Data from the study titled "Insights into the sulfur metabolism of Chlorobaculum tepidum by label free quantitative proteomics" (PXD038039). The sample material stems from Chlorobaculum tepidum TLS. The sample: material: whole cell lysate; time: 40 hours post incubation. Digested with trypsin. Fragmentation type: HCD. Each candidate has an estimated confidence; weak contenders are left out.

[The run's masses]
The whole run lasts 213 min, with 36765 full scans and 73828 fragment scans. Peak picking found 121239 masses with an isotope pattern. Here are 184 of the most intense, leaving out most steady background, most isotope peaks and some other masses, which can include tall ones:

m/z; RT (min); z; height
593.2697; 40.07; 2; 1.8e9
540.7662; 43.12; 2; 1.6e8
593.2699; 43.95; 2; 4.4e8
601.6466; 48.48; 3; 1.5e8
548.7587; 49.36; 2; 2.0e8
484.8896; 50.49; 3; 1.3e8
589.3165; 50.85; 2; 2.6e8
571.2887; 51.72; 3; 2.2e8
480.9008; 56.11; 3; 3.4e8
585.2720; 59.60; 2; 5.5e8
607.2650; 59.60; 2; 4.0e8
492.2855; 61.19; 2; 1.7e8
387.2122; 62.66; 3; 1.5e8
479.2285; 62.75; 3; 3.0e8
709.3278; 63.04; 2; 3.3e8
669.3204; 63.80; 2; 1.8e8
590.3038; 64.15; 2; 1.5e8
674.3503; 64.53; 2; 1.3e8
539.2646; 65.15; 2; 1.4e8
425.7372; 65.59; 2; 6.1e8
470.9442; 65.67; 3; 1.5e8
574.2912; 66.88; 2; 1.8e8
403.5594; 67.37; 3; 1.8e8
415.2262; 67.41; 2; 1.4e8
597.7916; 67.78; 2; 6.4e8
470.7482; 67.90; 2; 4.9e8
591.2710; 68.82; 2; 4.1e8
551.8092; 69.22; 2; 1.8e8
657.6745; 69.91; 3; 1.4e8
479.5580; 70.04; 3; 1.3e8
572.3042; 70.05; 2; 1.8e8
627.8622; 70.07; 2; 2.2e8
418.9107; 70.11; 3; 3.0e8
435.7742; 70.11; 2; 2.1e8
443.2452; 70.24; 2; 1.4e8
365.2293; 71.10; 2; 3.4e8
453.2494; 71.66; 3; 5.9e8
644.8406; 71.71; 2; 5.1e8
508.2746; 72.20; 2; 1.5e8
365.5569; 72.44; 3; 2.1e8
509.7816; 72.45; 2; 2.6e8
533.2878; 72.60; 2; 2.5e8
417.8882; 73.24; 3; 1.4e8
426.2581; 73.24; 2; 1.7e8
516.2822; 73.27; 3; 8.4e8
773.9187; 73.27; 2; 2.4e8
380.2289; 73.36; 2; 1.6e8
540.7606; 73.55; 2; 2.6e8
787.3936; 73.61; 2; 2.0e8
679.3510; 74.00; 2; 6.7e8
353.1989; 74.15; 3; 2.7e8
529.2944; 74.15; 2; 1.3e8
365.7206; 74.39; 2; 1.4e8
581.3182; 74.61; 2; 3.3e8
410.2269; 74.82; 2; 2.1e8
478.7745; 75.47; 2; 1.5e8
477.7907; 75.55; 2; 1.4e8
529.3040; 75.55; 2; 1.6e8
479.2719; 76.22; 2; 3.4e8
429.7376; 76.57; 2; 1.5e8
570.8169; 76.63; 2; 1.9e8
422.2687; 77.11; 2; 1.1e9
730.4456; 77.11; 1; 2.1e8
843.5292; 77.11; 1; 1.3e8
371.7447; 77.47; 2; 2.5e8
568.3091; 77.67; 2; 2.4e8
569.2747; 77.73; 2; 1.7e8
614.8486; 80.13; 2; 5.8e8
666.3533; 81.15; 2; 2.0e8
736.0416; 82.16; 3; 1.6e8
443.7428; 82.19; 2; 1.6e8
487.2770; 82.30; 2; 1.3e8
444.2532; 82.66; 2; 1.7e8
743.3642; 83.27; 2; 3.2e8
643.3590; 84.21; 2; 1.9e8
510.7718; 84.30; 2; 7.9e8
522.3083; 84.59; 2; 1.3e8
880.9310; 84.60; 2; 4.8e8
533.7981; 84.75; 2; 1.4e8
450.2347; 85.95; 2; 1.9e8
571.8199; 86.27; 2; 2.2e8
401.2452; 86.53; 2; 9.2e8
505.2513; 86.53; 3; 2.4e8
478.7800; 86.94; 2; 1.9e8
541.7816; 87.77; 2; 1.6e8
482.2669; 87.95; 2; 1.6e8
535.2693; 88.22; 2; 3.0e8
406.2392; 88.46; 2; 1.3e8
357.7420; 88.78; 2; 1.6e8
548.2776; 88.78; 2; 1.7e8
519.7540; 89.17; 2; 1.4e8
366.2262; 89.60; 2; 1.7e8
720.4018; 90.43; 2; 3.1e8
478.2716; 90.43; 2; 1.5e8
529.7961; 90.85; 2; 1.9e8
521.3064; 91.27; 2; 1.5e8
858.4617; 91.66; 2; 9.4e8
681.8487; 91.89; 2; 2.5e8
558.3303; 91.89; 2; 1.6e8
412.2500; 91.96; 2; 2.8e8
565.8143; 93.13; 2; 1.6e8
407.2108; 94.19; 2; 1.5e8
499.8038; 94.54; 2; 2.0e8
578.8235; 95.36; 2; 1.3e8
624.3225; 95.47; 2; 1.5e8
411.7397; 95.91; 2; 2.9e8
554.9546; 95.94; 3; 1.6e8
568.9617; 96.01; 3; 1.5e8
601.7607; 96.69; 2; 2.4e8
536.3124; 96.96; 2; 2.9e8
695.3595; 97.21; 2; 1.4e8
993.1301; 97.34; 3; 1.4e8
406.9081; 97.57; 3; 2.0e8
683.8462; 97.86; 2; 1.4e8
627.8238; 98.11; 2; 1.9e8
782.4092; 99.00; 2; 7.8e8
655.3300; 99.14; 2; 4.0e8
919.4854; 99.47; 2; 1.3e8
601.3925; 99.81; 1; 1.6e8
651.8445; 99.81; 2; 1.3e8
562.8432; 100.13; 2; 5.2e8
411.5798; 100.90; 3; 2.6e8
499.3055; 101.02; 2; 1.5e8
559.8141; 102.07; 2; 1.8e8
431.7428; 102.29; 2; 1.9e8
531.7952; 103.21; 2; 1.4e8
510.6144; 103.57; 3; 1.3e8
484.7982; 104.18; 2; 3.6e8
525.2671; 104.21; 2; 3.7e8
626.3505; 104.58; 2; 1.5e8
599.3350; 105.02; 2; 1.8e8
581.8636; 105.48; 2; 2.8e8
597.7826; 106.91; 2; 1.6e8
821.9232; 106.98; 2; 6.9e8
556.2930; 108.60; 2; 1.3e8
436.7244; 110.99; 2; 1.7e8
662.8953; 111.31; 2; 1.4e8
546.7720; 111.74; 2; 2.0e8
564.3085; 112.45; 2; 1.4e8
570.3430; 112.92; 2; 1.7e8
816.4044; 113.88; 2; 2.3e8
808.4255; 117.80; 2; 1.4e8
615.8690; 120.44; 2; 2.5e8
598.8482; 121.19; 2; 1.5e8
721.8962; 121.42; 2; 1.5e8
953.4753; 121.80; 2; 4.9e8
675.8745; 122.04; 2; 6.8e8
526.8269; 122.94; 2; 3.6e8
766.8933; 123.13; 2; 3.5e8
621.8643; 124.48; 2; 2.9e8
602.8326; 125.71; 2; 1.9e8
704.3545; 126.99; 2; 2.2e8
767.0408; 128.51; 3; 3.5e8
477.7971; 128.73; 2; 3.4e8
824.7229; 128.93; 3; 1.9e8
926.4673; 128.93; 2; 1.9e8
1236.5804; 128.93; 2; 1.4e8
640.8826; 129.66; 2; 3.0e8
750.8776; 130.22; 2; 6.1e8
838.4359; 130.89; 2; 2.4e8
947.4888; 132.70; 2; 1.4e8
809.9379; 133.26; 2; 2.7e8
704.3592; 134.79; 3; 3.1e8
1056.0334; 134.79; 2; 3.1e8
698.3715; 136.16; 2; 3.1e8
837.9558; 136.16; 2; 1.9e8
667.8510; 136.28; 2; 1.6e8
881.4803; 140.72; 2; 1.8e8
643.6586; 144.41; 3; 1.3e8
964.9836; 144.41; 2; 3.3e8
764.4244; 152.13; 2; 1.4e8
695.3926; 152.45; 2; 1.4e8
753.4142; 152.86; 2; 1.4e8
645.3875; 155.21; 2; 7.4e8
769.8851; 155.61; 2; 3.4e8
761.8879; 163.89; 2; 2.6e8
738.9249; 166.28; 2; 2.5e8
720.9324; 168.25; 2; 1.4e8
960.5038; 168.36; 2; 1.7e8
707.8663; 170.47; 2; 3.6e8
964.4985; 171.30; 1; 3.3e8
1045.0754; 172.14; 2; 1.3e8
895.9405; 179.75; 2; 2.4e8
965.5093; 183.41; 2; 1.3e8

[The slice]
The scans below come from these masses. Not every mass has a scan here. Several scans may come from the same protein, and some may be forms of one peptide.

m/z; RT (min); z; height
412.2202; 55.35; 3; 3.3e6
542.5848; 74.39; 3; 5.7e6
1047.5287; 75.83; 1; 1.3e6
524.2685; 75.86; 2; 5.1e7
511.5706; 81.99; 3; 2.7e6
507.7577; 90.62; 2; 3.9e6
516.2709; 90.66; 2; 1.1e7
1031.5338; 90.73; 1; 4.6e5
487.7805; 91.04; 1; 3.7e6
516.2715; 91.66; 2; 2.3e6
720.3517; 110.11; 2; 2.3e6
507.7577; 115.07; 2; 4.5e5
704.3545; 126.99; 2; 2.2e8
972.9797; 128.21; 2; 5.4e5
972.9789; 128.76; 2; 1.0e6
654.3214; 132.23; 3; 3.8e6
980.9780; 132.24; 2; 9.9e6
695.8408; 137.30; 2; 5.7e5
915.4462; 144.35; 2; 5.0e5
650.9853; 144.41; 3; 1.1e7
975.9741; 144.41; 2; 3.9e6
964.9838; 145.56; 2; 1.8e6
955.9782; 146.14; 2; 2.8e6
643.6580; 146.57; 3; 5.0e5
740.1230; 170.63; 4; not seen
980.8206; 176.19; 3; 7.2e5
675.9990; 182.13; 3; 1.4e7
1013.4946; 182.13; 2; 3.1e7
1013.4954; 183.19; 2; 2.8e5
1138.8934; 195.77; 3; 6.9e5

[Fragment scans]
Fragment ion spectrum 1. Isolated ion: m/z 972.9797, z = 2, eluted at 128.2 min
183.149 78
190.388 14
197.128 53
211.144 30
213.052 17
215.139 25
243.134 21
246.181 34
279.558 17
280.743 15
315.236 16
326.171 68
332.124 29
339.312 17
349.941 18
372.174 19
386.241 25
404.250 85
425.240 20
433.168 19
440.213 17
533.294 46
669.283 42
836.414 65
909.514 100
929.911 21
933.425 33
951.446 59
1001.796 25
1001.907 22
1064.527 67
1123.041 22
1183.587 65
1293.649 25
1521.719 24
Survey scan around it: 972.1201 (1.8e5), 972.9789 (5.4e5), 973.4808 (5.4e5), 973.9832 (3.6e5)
Best candidate: VPLDNNDLIDTW[Oxidation]EGTVK, 0.75
From: Bacteriochlorophyll a protein (fmoA, Q46393), if the peptide is right
Fragment matches: 197.13 is b2, 246.18 is y2, 326.17 is internal-PLD, 386.24 is y4-H2O, 404.25 is y4, 425.24 is b4, 440.21 is internal-PLDN, 533.29 is y5, 669.28 is internal-PLDNND, 836.41 is y7, 933.43 is y8-H2O, 951.45 is y8, 1064.53 is y9

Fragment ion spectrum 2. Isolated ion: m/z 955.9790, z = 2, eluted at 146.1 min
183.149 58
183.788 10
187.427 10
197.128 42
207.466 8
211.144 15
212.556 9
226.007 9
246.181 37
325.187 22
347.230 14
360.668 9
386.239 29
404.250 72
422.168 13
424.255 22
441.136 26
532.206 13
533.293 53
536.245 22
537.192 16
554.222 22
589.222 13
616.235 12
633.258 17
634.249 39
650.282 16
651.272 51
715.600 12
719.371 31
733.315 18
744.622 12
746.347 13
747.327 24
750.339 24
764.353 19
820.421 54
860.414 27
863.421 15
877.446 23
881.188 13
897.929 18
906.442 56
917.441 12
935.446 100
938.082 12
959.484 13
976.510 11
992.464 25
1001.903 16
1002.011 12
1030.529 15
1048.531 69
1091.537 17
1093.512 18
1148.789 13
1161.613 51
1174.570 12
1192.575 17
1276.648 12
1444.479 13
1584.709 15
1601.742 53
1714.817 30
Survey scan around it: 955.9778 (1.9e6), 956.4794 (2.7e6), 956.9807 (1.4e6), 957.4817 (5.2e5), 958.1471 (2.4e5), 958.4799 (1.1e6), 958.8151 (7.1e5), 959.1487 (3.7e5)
Best candidate: VPLD[Dehydrated]NNDLIDTWEGTVK, 0.80
From: Bacteriochlorophyll a protein (fmoA, Q46393), if the peptide is right
Fragment matches: 183.15 is internal-PL-CO, 197.13 is b2, 211.14 is internal-PL, 246.18 is y2, 347.23 is y3, 386.24 is y4-H2O, 404.25 is y4, 441.14 is internal-D[Dehydrated]NND, 532.21 is internal-DTWE, 533.29 is y5, 536.25 is internal-PLD[Dehydrated]NN, 651.27 is internal-PLD[Dehydrated]NND, 719.37 is y6, 733.32 is b7-NH3, 750.34 is b7, 820.42 is y7, 863.42 is b8, 897.93 is y16-NH3++, 906.44 is y16++, 917.44 is y8-H2O, 935.45 is y8, 959.48 is b9-NH3, 976.51 is b9, 1048.53 is y9, 1091.54 is b10, 1161.61 is y10, 1174.57 is b11-H2O, 1192.58 is b11, 1276.65 is y11, 1584.71 is y14-NH3, 1601.74 is y14, 1714.82 is y15

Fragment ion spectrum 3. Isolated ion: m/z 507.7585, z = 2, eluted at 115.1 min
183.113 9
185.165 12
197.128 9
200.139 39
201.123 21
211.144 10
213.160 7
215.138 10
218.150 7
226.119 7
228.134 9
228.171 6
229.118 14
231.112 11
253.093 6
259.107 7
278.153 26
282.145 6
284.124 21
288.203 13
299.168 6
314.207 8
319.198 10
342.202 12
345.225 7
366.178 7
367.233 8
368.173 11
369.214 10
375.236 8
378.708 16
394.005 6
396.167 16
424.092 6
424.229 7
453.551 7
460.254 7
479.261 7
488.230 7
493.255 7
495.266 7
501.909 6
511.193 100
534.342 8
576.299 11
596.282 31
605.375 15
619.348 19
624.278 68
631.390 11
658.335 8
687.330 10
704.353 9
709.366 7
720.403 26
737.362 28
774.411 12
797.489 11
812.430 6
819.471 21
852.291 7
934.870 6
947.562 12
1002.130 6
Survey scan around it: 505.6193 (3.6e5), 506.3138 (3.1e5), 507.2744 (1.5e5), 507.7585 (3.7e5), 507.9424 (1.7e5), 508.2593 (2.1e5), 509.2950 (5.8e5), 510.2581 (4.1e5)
Best candidate: [Gln->pyro-Glu]-QFHDILMK, 0.99
From: Bacteriochlorophyll a protein (fmoA, Q46393)
Fragment matches: 231.11 is a2, 259.11 is b2, 278.15 is y2, 342.20 is internal-DIL, 366.18 is internal-HDI, 368.17 is a3, 378.71 is y6++, 396.17 is b3, 479.26 is internal-HDIL, 511.19 is b4, 596.28 is a5, 619.35 is y5, 624.28 is b5, 709.37 is a6, 737.36 is b6

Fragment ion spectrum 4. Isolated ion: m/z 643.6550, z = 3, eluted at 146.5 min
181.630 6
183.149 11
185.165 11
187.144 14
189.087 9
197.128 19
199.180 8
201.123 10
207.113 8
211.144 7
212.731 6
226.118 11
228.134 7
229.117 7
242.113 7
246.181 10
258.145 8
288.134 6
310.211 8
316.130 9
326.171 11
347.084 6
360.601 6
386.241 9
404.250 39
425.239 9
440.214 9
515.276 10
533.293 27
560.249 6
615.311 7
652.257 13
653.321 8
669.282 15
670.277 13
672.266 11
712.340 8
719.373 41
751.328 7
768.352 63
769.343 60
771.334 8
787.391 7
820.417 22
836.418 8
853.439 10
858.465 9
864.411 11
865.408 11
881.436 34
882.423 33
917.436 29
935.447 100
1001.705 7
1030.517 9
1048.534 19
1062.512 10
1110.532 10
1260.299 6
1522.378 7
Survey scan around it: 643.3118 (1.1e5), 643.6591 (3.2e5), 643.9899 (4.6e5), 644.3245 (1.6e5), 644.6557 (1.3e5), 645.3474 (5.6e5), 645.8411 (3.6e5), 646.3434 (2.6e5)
Best candidate: VPLDNNDLIDTWEGTVK, 0.99
From: Bacteriochlorophyll a protein (fmoA, Q46393)
Fragment matches: 183.15 is internal-PL-CO, 197.13 is b2, 201.12 is internal-TV, 211.14 is internal-PL, 229.12 is internal-LD, 246.18 is y2, 258.15 is y5-H2O++, 288.13 is internal-TW, 310.21 is b3, 316.13 is internal-WE, 326.17 is internal-PLD, 386.24 is y4-H2O, 404.25 is y4, 425.24 is b4, 440.21 is internal-PLDN, 533.29 is y5, 653.32 is b6, 669.28 is internal-PLDNND, 719.37 is y6, 751.33 is b7-NH3, 768.35 is b7, 820.42 is y7, 853.44 is a8, 864.41 is b8-NH3, 865.41 is b8-NH3 13C, 881.44 is b8, 917.44 is y8-H2O, 935.45 is y8, 1030.52 is y9-H2O, 1048.53 is y9

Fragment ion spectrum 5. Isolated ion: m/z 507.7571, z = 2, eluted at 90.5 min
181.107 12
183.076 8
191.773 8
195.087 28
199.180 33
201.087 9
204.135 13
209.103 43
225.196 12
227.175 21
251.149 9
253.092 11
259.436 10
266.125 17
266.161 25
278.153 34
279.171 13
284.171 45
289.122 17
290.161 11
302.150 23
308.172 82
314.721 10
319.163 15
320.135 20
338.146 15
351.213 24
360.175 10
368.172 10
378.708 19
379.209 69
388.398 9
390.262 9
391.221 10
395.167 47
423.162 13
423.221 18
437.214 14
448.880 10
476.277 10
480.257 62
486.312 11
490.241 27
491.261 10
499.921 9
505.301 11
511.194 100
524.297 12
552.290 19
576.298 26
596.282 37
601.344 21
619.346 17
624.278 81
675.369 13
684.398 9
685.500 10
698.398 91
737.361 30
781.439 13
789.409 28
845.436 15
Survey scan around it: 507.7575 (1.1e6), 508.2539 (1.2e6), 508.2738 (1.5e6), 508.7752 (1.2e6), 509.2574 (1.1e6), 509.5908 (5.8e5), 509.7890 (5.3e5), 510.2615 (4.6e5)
The same precursor as scan 3, but 25 min earlier. Shared peaks include scan 3's b4, b5, b6, y2, y5 and y6++.
Best candidate: [Gln->pyro-Glu]-QFHDILMK, 0.99
From: Bacteriochlorophyll a protein (fmoA, Q46393)
Fragment matches: 278.15 is y2, 360.18 is b6-H2O++, 368.17 is a3, 378.71 is y6++, 486.31 is y4-H2O, 511.19 is b4, 596.28 is a5, 619.35 is y5, 624.28 is b5, 737.36 is b6

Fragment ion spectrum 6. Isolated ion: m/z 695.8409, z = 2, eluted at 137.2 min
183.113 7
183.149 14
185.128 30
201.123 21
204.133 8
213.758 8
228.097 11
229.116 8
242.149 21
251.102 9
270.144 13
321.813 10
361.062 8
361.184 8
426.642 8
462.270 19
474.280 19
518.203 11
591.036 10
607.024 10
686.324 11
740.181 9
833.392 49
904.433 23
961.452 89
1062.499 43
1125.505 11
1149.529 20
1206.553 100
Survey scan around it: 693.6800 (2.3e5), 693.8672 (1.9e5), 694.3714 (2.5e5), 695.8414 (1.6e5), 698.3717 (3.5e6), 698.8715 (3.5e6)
Best candidate: AIGSTGAFN[Ammonia-loss]DWIR, 0.75
From: Bacteriochlorophyll a protein (fmoA, Q46393), if the peptide is right
Fragment matches: 185.13 is b2, 242.15 is b3, 474.28 is y3, 686.32 is y5, 833.39 is y6, 904.43 is y7, 961.45 is y8, 1062.50 is y9, 1149.53 is y10, 1206.55 is y11

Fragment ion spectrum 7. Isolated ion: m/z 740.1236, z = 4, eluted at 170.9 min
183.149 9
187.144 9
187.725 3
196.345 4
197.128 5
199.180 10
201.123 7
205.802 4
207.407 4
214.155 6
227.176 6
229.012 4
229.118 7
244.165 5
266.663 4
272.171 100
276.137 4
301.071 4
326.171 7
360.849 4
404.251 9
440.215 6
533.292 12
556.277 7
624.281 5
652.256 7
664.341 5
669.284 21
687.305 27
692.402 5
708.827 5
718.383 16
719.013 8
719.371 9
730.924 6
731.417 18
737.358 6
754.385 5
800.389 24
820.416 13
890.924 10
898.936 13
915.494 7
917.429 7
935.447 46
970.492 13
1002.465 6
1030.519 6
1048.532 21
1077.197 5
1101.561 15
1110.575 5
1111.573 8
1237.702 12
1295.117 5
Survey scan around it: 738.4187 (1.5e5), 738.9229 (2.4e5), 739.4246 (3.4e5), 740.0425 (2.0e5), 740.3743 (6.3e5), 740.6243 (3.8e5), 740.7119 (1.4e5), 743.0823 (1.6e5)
Relative to scan 4, the neutral mass is about 1028.52 Da heavier. Recurring here: scan 4's y4, y5, y6, y7, y8 and y9.
Best candidate: QFHDILM[Oxidation]KVPLDNNDLIDTWEGTVK, 0.90
From: Bacteriochlorophyll a protein (fmoA, Q46393)
Fragment matches: 276.14 is b2, 326.17 is internal-PLD, 404.25 is y4, 440.22 is internal-PLDN, 533.29 is y5, 556.28 is b9-NH3++, 624.28 is b5-NH3, 669.28 is internal-PLDNND, 718.38 is b12-H2O++, 719.37 is y6, 737.36 is b6-NH3, 754.39 is b6, 820.42 is y7, 898.94 is b15++, 917.43 is y8-H2O, 935.45 is y8, 1030.52 is y9-H2O, 1048.53 is y9, 1110.58 is b9-H2O, 1111.57 is b9-NH3

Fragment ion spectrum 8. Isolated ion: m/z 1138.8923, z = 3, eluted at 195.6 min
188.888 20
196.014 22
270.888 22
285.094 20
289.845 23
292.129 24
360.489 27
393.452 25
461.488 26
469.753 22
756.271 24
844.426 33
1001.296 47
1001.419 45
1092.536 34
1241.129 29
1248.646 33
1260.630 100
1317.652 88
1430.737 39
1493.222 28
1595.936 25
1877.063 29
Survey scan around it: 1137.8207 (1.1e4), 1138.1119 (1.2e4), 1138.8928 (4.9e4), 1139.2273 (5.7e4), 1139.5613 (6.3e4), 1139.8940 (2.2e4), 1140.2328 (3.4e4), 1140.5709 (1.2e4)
Best candidate: AIGSTGAFNDWIRDFWFIGPAFTALNEGGQR, 0.60
From: Bacteriochlorophyll a protein (fmoA, Q46393), if the peptide is right
Fragment matches: 844.43 is y8, 1092.54 is y10, 1241.13 is y21++, 1260.63 is y12, 1317.65 is y13, 1430.74 is y14, 1493.22 is y26++

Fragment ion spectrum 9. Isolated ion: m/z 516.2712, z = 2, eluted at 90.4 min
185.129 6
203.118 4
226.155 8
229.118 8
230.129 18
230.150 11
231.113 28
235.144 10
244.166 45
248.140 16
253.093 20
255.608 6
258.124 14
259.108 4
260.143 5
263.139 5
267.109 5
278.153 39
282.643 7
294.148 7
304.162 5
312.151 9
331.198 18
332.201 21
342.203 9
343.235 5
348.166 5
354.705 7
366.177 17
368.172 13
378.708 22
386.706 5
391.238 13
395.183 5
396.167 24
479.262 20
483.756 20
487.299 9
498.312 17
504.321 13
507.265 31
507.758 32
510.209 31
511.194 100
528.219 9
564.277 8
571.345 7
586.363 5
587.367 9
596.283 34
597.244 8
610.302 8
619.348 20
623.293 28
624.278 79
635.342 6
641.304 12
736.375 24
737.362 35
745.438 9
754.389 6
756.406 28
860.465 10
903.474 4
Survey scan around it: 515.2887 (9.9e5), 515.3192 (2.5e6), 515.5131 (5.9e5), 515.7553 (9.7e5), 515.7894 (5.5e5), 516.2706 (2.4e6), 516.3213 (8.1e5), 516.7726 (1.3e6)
Against scan 3, the neutral mass is about 17.03 Da heavier. Shared peaks include scan 3's y2, y5 and y6++. Moved by the same mass: scan 3's b4 to 528.22, b5 to 641.30, b6 to 754.39.
Best candidate: QFHDILMK, 0.99
From: Bacteriochlorophyll a protein (fmoA, Q46393)
Fragment matches: 229.12 is internal-DI, 248.14 is a2, 253.09 is internal-HD, 255.61 is b4-H2O++, 258.12 is b2-H2O, 259.11 is b2-NH3, 260.14 is y2-H2O, 278.15 is y2, 312.15 is b5-H2O++, 342.20 is internal-DIL, 366.18 is internal-HDI, 378.71 is y6++, 391.24 is y3, 395.18 is b3-H2O, 396.17 is b3-NH3, 479.26 is internal-HDIL, 487.30 is y4-NH3, 504.32 is y4, 507.27 is prec-H2O++, 507.76 is prec-NH3++, 510.21 is b4-H2O, 511.19 is b4-NH3, 528.22 is b4, 619.35 is y5, 623.29 is b5-H2O, 624.28 is b5-NH3, 641.30 is b5, 736.38 is b6-H2O, 737.36 is b6-NH3, 754.39 is b6, 756.41 is y6, 903.47 is y7

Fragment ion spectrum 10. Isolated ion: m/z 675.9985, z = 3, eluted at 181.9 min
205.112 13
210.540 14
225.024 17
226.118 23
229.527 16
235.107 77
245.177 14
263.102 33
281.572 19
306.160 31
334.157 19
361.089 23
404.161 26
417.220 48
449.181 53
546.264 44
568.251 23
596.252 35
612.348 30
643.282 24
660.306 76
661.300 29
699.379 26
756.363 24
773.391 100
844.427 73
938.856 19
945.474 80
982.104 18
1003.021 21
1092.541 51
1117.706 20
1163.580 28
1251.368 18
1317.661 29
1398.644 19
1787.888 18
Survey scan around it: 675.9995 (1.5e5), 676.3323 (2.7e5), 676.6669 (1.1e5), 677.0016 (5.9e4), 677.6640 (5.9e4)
Best candidate: DFWFIGPAFTALNEGGQR, 0.99
From: Bacteriochlorophyll a protein (fmoA, Q46393)
Fragment matches: 226.12 is internal-GPA, 235.11 is a2, 263.10 is b2, 306.16 is internal-FW-CO, 334.16 is internal-FW, 417.22 is y4, 449.18 is b3, 546.26 is y5, 568.25 is a4, 596.25 is b4, 643.28 is y6-NH3, 660.31 is y6, 756.36 is y7-NH3, 773.39 is y7, 844.43 is y8, 945.47 is y9, 1092.54 is y10, 1163.58 is y11, 1317.66 is y13

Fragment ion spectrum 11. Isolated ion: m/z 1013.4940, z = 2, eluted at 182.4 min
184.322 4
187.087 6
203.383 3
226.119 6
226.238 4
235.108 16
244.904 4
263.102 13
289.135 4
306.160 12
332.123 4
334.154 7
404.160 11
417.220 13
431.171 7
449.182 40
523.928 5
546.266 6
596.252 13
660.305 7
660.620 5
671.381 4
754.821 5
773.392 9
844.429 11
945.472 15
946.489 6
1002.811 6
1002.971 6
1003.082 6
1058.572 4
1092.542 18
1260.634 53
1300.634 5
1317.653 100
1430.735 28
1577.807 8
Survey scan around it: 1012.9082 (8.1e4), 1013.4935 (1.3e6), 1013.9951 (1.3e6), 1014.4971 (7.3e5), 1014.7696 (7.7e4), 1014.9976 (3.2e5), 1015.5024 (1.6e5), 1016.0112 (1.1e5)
Same neutral mass as scan 10, at another charge. Recurring here: that scan's y4, y5, y6, y7, y8, y9, y10 and y13.
Best candidate: DFWFIGPAFTALNEGGQR, 0.99
From: Bacteriochlorophyll a protein (fmoA, Q46393)
Fragment matches: 226.12 is internal-GPA, 235.11 is a2, 263.10 is b2, 306.16 is internal-FW-CO, 334.15 is internal-FW, 417.22 is y4, 431.17 is b3-H2O, 449.18 is b3, 546.27 is y5, 596.25 is b4, 660.31 is y6, 773.39 is y7, 844.43 is y8, 945.47 is y9, 1092.54 is y10, 1260.63 is y12, 1300.63 is y13-NH3, 1317.65 is y13, 1430.74 is y14, 1577.81 is y15

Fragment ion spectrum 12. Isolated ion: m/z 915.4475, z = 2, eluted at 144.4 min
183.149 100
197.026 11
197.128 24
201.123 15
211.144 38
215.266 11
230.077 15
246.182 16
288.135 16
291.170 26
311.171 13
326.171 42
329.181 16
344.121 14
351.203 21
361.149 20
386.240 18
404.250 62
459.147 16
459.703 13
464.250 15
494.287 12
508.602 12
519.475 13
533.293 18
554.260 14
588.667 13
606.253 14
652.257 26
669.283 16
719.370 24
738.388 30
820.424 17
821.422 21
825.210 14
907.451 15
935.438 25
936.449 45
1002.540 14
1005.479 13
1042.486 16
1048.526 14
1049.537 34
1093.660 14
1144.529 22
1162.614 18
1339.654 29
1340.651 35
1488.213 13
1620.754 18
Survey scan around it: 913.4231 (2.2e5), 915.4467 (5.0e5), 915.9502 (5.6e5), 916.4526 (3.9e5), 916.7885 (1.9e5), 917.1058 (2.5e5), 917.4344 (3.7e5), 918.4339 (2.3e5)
Relative to scan 4, the neutral mass is about 99.06 Da lighter. The peaks in common include scan 4's y2, y4, y5, y6, y7, y8 and y9. Moved by the same mass: that scan's b3 to 211.14 (b2 here), b4 to 326.17 (b3 here), b6 to 554.26 (b5 here), b7 to 669.28 (b6 here).
Best candidate: PLDNNDLIDTWEGTVK, 0.99
From: Bacteriochlorophyll a protein (fmoA, Q46393)
Fragment matches: 183.15 is a2, 211.14 is b2, 246.18 is y2, 326.17 is b3, 344.12 is internal-DNN, 386.24 is y4-H2O, 404.25 is y4, 459.15 is internal-DNND, 533.29 is y5, 554.26 is b5, 652.26 is b6-NH3, 669.28 is b6, 719.37 is y6, 820.42 is y7, 935.44 is y8, 1048.53 is y9

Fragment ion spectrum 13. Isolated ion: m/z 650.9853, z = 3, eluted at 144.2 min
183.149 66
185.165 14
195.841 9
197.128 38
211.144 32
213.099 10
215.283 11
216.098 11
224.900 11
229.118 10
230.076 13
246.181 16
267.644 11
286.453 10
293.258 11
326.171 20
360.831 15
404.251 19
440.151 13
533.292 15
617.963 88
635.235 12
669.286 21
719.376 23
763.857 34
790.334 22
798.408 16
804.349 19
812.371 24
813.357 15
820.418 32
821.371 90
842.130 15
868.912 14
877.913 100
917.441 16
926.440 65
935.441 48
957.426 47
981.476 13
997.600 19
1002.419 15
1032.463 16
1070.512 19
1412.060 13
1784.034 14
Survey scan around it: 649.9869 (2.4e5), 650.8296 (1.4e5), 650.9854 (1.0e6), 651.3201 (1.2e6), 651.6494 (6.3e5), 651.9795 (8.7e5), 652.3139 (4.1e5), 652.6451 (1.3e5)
Relative to scan 4, this peptide measures about 21.99 Da heavier. Recurring here: that scan's b2, y2, y4, y5, y6 and y7. Moved by the same mass: scan 4's y8 to 957.43, y9 to 1070.51.
Best candidate: VPLDNNDLIDTWEGTVK with a sodium ion in place of a proton (+21.982 Da) (unlocalised), 0.90
From: Bacteriochlorophyll a protein (fmoA, Q46393)
Fragment matches: 183.15 is internal-PL-CO, 197.13 is b2, 211.14 is internal-PL, 229.12 is internal-LD, 230.08 is internal-DN, 246.18 is y2, 326.17 is internal-PLD, 404.25 is y4, 533.29 is y5, 617.96 is y16+++, 669.29 is internal-PLDNND, 719.38 is y6, 763.86 is y13++, 812.37 is y14-H2O++, 820.42 is y7, 821.37 is y14++, 868.91 is y15-H2O++, 877.91 is y15++, 917.44 is y16-H2O++, 926.44 is y16++, 957.43 is y8, 1070.51 is y9

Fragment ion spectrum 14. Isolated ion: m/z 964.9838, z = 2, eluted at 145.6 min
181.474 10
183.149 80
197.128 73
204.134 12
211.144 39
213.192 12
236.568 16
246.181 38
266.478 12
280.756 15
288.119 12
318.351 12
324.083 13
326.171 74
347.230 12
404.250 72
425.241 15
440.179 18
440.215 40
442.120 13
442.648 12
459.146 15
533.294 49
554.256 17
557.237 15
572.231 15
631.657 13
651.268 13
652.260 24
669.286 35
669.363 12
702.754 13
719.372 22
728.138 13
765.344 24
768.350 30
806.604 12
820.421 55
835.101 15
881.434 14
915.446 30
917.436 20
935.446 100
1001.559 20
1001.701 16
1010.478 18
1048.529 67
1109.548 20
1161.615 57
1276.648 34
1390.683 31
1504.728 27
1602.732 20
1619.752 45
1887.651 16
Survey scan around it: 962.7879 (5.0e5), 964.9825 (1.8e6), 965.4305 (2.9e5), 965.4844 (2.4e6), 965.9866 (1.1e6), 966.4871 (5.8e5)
The same neutral mass as scan 4, at another charge. The peaks in common include scan 4's b8, y2, y4, y5, y6, y7, y8 and y9.
Best candidate: VPLDNNDLIDTWEGTVK, 0.99
From: Bacteriochlorophyll a protein (fmoA, Q46393)
Fragment matches: 183.15 is internal-PL-CO, 197.13 is b2, 211.14 is internal-PL, 246.18 is y2, 288.12 is internal-EGT, 326.17 is internal-PLD, 347.23 is y3, 404.25 is y4, 425.24 is b4, 440.22 is internal-PLDN, 459.15 is internal-DNND, 533.29 is y5, 554.26 is internal-PLDNN, 669.29 is internal-PLDNND, 719.37 is y6, 768.35 is b7, 820.42 is y7, 881.43 is b8, 915.45 is y16++, 917.44 is y8-H2O, 935.45 is y8, 1048.53 is y9, 1109.55 is b10, 1161.62 is y10, 1276.65 is y11, 1390.68 is y12, 1504.73 is y13, 1602.73 is y14-NH3, 1619.75 is y14

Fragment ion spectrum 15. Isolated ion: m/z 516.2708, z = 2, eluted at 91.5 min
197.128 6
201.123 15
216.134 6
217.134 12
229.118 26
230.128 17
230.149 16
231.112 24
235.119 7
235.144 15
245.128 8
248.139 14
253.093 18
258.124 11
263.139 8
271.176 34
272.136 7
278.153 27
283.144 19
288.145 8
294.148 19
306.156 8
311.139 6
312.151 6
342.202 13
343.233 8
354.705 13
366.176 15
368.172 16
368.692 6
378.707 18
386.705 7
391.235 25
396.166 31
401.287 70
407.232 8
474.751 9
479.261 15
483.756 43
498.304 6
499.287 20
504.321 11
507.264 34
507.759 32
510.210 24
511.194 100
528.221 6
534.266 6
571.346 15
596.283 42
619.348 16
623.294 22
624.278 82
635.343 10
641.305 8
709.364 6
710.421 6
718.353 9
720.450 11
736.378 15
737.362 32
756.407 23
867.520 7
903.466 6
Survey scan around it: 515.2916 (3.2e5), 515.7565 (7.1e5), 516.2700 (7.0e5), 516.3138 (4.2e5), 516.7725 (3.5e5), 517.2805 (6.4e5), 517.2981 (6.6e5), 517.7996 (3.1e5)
The same precursor as scan 9. The peaks in common include scan 9's b4, b5, y2, y3, y4, y5, y6 and y6++.
Best candidate: QFHDILMK, 0.99
From: Bacteriochlorophyll a protein (fmoA, Q46393)
Fragment matches: 201.12 is internal-DI-CO, 229.12 is internal-DI, 248.14 is a2, 253.09 is internal-HD, 258.12 is b2-H2O, 278.15 is y2, 312.15 is b5-H2O++, 342.20 is internal-DIL, 366.18 is internal-HDI, 368.69 is b6-H2O++, 378.71 is y6++, 391.24 is y3, 396.17 is b3-NH3, 479.26 is internal-HDIL, 504.32 is y4, 507.26 is prec-H2O++, 507.76 is prec-NH3++, 510.21 is b4-H2O, 511.19 is b4-NH3, 528.22 is b4, 619.35 is y5, 623.29 is b5-H2O, 624.28 is b5-NH3, 641.31 is b5, 736.38 is b6-H2O, 737.36 is b6-NH3, 756.41 is y6

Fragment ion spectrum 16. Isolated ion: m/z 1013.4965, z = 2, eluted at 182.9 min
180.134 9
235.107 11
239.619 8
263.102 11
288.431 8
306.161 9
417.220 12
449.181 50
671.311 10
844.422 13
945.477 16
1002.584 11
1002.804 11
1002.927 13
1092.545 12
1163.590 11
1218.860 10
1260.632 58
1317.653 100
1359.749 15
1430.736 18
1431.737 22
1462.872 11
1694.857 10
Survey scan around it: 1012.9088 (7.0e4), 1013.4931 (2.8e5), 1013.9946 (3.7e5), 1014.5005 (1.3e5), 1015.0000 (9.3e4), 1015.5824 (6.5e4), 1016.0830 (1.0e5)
The same neutral mass as scan 10, at another charge. The peaks in common include scan 10's b2, b3, y4, y8, y9, y10 and y13.
Best candidate: DFWFIGPAFTALNEGGQR, 0.99
From: Bacteriochlorophyll a protein (fmoA, Q46393)
Fragment matches: 235.11 is a2, 263.10 is b2, 417.22 is y4, 449.18 is b3, 844.42 is y8, 945.48 is y9, 1092.55 is y10, 1260.63 is y12, 1317.65 is y13, 1430.74 is y14, 1431.74 is y14 13C

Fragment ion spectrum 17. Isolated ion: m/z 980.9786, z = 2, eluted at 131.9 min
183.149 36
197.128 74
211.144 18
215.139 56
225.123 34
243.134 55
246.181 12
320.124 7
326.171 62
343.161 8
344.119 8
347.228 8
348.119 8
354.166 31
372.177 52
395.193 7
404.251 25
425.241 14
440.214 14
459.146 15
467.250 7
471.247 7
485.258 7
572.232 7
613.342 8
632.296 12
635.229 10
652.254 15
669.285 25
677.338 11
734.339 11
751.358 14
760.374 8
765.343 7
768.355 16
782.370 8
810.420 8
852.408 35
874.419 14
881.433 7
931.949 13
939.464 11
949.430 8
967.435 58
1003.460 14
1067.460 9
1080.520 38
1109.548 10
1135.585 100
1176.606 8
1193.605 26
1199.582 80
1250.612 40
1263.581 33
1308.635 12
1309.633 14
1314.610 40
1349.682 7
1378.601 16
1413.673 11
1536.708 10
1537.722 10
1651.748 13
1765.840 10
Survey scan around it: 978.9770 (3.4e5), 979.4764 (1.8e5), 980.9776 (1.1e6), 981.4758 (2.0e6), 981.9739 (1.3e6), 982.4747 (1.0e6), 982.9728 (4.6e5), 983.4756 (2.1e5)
Compared with scan 14, the neutral mass is about 31.99 Da heavier. Recurring here: that scan's b2, b4, b7, b8, b10, y2, y3 and y4. Moved by the same mass: scan 14's y6 to 751.36, y7 to 852.41, y8 to 967.44, y9 to 1080.52, y10 to 1193.61.
Best candidate: VPLDNNDLIDTW[Dioxidation]EGTVK, 0.90
From: Bacteriochlorophyll a protein (fmoA, Q46393)
Fragment matches: 197.13 is b2, 246.18 is y2, 326.17 is internal-PLD, 343.16 is internal-LDN, 344.12 is internal-DNN, 347.23 is y3, 404.25 is y4, 425.24 is b4, 440.21 is internal-PLDN, 459.15 is internal-DNND, 669.29 is internal-PLDNND, 734.34 is y6-NH3, 751.36 is y6, 768.36 is b7, 852.41 is y7, 881.43 is b8, 949.43 is y8-H2O, 967.44 is y8, 1080.52 is y9, 1109.55 is b10, 1193.61 is y10, 1308.64 is y11, 1309.63 is y11 13C, 1536.71 is y13, 1537.72 is y13 13C, 1651.75 is y14

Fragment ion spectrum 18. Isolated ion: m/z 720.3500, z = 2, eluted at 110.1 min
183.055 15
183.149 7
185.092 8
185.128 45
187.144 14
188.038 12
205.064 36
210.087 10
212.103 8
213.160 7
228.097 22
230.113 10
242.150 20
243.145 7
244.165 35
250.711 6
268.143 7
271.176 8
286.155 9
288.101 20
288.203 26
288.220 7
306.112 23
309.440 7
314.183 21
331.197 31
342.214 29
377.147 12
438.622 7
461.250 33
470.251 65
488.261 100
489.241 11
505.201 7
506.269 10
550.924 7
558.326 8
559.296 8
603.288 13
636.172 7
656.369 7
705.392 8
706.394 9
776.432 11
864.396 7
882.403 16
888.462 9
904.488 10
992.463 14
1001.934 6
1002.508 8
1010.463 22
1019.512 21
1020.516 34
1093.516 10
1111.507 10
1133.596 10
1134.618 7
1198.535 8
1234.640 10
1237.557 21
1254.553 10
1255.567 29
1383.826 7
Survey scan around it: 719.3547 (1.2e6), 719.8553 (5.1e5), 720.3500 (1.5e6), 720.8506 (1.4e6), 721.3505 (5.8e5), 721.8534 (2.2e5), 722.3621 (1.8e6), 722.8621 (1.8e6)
Best candidate: AIGSTGAFNDW[Dioxidation]IR, 0.90
From: Bacteriochlorophyll a protein (fmoA, Q46393)
Fragment matches: 185.13 is b2, 212.10 is internal-TGA-H2O, 230.11 is internal-TGA, 242.15 is b3, 271.18 is y2-NH3, 288.20 is y2, 377.15 is internal-FND, 488.26 is y3-H2O, 489.24 is y3-NH3, 506.27 is y3, 603.29 is y4-H2O, 864.40 is y6-H2O, 882.40 is y6, 992.46 is y8-H2O, 1010.46 is y8, 1093.52 is y9-H2O, 1111.51 is y9, 1198.54 is y10, 1237.56 is y11-H2O, 1255.57 is y11

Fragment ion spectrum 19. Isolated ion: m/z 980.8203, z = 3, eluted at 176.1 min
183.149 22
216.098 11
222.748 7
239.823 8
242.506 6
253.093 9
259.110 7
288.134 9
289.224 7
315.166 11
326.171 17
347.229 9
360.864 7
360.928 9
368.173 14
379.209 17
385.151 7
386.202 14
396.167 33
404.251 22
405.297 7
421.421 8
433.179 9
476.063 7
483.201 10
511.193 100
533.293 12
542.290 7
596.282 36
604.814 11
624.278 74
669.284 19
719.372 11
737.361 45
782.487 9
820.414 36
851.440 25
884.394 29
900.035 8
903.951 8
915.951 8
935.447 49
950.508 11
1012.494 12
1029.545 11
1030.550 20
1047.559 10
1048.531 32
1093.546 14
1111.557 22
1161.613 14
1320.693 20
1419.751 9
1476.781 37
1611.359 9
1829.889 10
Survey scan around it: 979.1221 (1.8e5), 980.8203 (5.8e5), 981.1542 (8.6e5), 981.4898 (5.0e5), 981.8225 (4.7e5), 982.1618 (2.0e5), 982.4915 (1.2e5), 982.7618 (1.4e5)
Relative to scan 7, the neutral mass is about 17.03 Da lighter. The peaks in common include scan 7's y4, y5, y6, y7, y8 and y9. Moved by the same mass: that scan's b2 to 259.11, b6 to 737.36.
Best candidate: [Gln->pyro-Glu]-QFHDILM[Oxidation]KVPLDNNDLIDTWEGTVK, 0.99
From: Bacteriochlorophyll a protein (fmoA, Q46393)
Fragment matches: 253.09 is internal-HD, 259.11 is b2, 288.13 is internal-TW, 326.17 is internal-PLD, 347.23 is y3, 368.17 is a3, 396.17 is b3, 404.25 is y4, 483.20 is a4, 511.19 is b4, 533.29 is y5, 596.28 is a5, 604.81 is b10++, 624.28 is b5, 669.28 is internal-PLDNND, 719.37 is y6, 737.36 is b6, 820.41 is y7, 884.39 is b7, 935.45 is y8, 1012.49 is b8, 1047.56 is b9-CH4SO, 1048.53 is y9, 1093.55 is b9-H2O, 1111.56 is b9, 1161.61 is y10, 1829.89 is y16

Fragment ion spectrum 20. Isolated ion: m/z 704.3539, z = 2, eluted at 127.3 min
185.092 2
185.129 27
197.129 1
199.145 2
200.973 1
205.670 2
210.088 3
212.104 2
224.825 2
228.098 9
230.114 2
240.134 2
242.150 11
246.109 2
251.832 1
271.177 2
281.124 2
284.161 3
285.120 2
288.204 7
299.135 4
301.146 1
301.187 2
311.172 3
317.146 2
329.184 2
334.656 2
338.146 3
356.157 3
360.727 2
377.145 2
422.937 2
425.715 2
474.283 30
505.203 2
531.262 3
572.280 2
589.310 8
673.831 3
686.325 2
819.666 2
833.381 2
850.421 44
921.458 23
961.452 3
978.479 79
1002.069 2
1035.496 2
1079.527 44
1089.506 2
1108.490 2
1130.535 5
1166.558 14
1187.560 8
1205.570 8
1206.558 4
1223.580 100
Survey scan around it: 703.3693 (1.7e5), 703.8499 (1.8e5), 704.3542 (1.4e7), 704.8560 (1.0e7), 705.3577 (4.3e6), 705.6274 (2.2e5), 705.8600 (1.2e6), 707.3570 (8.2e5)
Relative to scan 18, this peptide measures about 31.99 Da lighter. Shared peaks include that scan's b2, b3 and y2. Moved by the same mass: scan 18's y3 to 474.28, y6 to 850.42, y8 to 978.48, y9 to 1079.53, y10 to 1166.56.
Best candidate: AIGSTGAFNDWIR, 0.99
From: Bacteriochlorophyll a protein (fmoA, Q46393)
Fragment matches: 185.13 is b2, 212.10 is internal-TGA-H2O, 228.10 is internal-GST-H2O, 230.11 is internal-TGA, 242.15 is b3, 246.11 is internal-GST, 271.18 is y2-NH3, 288.20 is y2, 301.19 is a4, 311.17 is b4-H2O, 317.15 is internal-STGA, 329.18 is b4, 377.15 is internal-FND, 425.72 is y6++, 474.28 is y3, 531.26 is y9-H2O++, 572.28 is y4-NH3, 589.31 is y4, 686.33 is y5-NH3, 850.42 is y6, 921.46 is y7, 961.45 is y8-NH3, 978.48 is y8, 1079.53 is y9, 1166.56 is y10, 1205.57 is y11-H2O, 1206.56 is y11-NH3, 1223.58 is y11

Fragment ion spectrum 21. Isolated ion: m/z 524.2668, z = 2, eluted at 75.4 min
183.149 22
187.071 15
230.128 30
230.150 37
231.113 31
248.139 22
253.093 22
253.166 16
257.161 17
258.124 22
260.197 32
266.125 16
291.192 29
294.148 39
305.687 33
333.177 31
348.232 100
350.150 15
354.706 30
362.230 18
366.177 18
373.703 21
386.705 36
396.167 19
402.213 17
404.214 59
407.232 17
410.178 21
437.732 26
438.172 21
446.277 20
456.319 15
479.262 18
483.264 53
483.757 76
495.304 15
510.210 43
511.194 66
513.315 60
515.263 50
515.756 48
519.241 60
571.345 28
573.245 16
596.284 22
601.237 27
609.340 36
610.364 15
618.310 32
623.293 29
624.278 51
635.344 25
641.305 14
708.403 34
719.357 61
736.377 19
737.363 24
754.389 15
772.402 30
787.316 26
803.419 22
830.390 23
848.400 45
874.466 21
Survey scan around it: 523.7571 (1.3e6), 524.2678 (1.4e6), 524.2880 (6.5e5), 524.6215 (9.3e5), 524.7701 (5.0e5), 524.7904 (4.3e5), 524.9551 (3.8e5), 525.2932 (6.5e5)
Relative to scan 9, the neutral mass is about 15.99 Da heavier. Shared peaks include scan 9's b5 and b6. Shifted by that mass, divided by the ion's charge: that scan's y2 to 294.15, y3 to 407.23, y5 to 635.34, y6 to 772.40, y6++ to 386.71.
Best candidate: QFHDILM[Oxidation]K, 0.99
From: Bacteriochlorophyll a protein (fmoA, Q46393)
Fragment matches: 230.15 is y2-CH4SO, 248.14 is a2, 258.12 is b2-H2O, 294.15 is y2, 354.71 is y6-CH4SO++, 366.18 is internal-HDI, 386.71 is y6++, 396.17 is b3-NH3, 407.23 is y3, 456.32 is y4-CH4SO, 479.26 is internal-HDIL, 510.21 is b4-H2O, 511.19 is b4-NH3, 515.26 is prec-H2O++, 515.76 is prec-NH3++, 571.35 is y5-CH4SO, 623.29 is b5-H2O, 624.28 is b5-NH3, 635.34 is y5, 641.31 is b5, 708.40 is y6-CH4SO, 736.38 is b6-H2O, 737.36 is b6-NH3, 754.39 is b6, 772.40 is y6

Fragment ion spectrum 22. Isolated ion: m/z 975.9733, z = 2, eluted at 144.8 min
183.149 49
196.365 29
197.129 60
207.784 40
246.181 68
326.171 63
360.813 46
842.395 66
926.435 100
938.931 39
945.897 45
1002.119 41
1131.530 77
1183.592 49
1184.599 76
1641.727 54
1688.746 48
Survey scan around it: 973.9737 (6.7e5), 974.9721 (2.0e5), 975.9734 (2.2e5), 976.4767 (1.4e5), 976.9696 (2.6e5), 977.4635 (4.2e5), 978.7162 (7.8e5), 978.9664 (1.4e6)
Best candidate: VPLDNNDLIDTWEGTVK with a sodium ion in place of a proton (+21.982 Da) (unlocalised), 0.40
From: Bacteriochlorophyll a protein (fmoA, Q46393), if the peptide is right
Fragment matches: 197.13 is b2, 246.18 is y2, 326.17 is internal-PLD, 842.40 is y7, 926.44 is y16++, 1183.59 is y10, 1641.73 is y14, 1688.75 is b15-NH3

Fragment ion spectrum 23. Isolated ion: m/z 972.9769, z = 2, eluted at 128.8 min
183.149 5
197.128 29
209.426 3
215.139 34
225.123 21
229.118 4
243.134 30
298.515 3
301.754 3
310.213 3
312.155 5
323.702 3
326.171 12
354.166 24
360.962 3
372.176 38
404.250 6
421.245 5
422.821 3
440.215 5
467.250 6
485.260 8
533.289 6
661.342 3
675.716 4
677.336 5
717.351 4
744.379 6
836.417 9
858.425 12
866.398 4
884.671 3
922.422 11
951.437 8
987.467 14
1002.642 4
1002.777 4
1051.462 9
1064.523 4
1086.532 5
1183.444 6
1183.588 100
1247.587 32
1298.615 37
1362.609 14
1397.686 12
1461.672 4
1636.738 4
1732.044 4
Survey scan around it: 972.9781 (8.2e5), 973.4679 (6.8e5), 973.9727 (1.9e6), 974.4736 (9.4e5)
Best candidate: VPLDNNDLIDTW[Oxidation]EGTVK, 0.40
From: Bacteriochlorophyll a protein (fmoA, Q46393), if the peptide is right
Fragment matches: 197.13 is b2, 310.21 is b3, 404.25 is y4, 533.29 is y5, 717.35 is y6-H2O, 836.42 is y7, 866.40 is y15-NH3++, 951.44 is y8, 1064.52 is y9

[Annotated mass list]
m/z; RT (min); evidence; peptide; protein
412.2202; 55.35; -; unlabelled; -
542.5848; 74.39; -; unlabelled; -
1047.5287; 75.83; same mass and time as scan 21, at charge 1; QFHDILM[Oxidation]K; fmoA
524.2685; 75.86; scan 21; QFHDILM[Oxidation]K; fmoA
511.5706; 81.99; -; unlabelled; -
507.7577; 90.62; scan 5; [Gln->pyro-Glu]-QFHDILMK; fmoA
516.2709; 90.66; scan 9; QFHDILMK; fmoA
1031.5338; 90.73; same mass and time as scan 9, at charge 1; QFHDILMK; fmoA
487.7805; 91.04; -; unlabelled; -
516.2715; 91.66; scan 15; QFHDILMK; fmoA
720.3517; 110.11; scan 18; AIGSTGAFNDW[Dioxidation]IR; fmoA
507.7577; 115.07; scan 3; [Gln->pyro-Glu]-QFHDILMK; fmoA
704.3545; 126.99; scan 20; AIGSTGAFNDWIR; fmoA
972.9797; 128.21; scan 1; VPLDNNDLIDTW[Oxidation]EGTVK (uncertain); fmoA, if the peptide is right
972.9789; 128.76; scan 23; VPLDNNDLIDTW[Oxidation]EGTVK (only a guess); fmoA, if the peptide is right
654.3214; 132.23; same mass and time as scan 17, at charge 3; VPLDNNDLIDTW[Dioxidation]EGTVK; fmoA
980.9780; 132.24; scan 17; VPLDNNDLIDTW[Dioxidation]EGTVK; fmoA
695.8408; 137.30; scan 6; AIGSTGAFN[Ammonia-loss]DWIR (uncertain); fmoA, if the peptide is right
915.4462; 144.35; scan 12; PLDNNDLIDTWEGTVK; fmoA
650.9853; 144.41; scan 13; VPLDNNDLIDTWEGTVK + a sodium ion in place of a proton (+21.982 Da) (site open); fmoA
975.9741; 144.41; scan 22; VPLDNNDLIDTWEGTVK with a sodium ion in place of a proton (+21.982 Da) (unlocalised) (only a guess); fmoA, if the peptide is right
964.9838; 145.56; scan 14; VPLDNNDLIDTWEGTVK; fmoA
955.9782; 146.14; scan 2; VPLD[Dehydrated]NNDLIDTWEGTVK (uncertain); fmoA, if the peptide is right
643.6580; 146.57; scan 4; VPLDNNDLIDTWEGTVK; fmoA
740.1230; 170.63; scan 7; QFHDILM[Oxidation]KVPLDNNDLIDTWEGTVK; fmoA
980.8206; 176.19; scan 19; [Gln->pyro-Glu]-QFHDILM[Oxidation]KVPLDNNDLIDTWEGTVK; fmoA
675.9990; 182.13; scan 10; DFWFIGPAFTALNEGGQR; fmoA
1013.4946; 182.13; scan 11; DFWFIGPAFTALNEGGQR; fmoA
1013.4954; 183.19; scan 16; DFWFIGPAFTALNEGGQR; fmoA
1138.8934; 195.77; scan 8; AIGSTGAFNDWIRDFWFIGPAFTALNEGGQR (uncertain); fmoA, if the peptide is right

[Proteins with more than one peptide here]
- Scans 3, 4, 5, 7, 9, 10, 11, 12, 13, 14, 15, 16, 17, 18, 19, 20 and 21: 6 peptides of Bacteriochlorophyll a protein (fmoA, Q46393). These scans cover residues 144-199 of its 366 residues. Scans 1, 2, 6, 8, 22 and 23 may belong here too.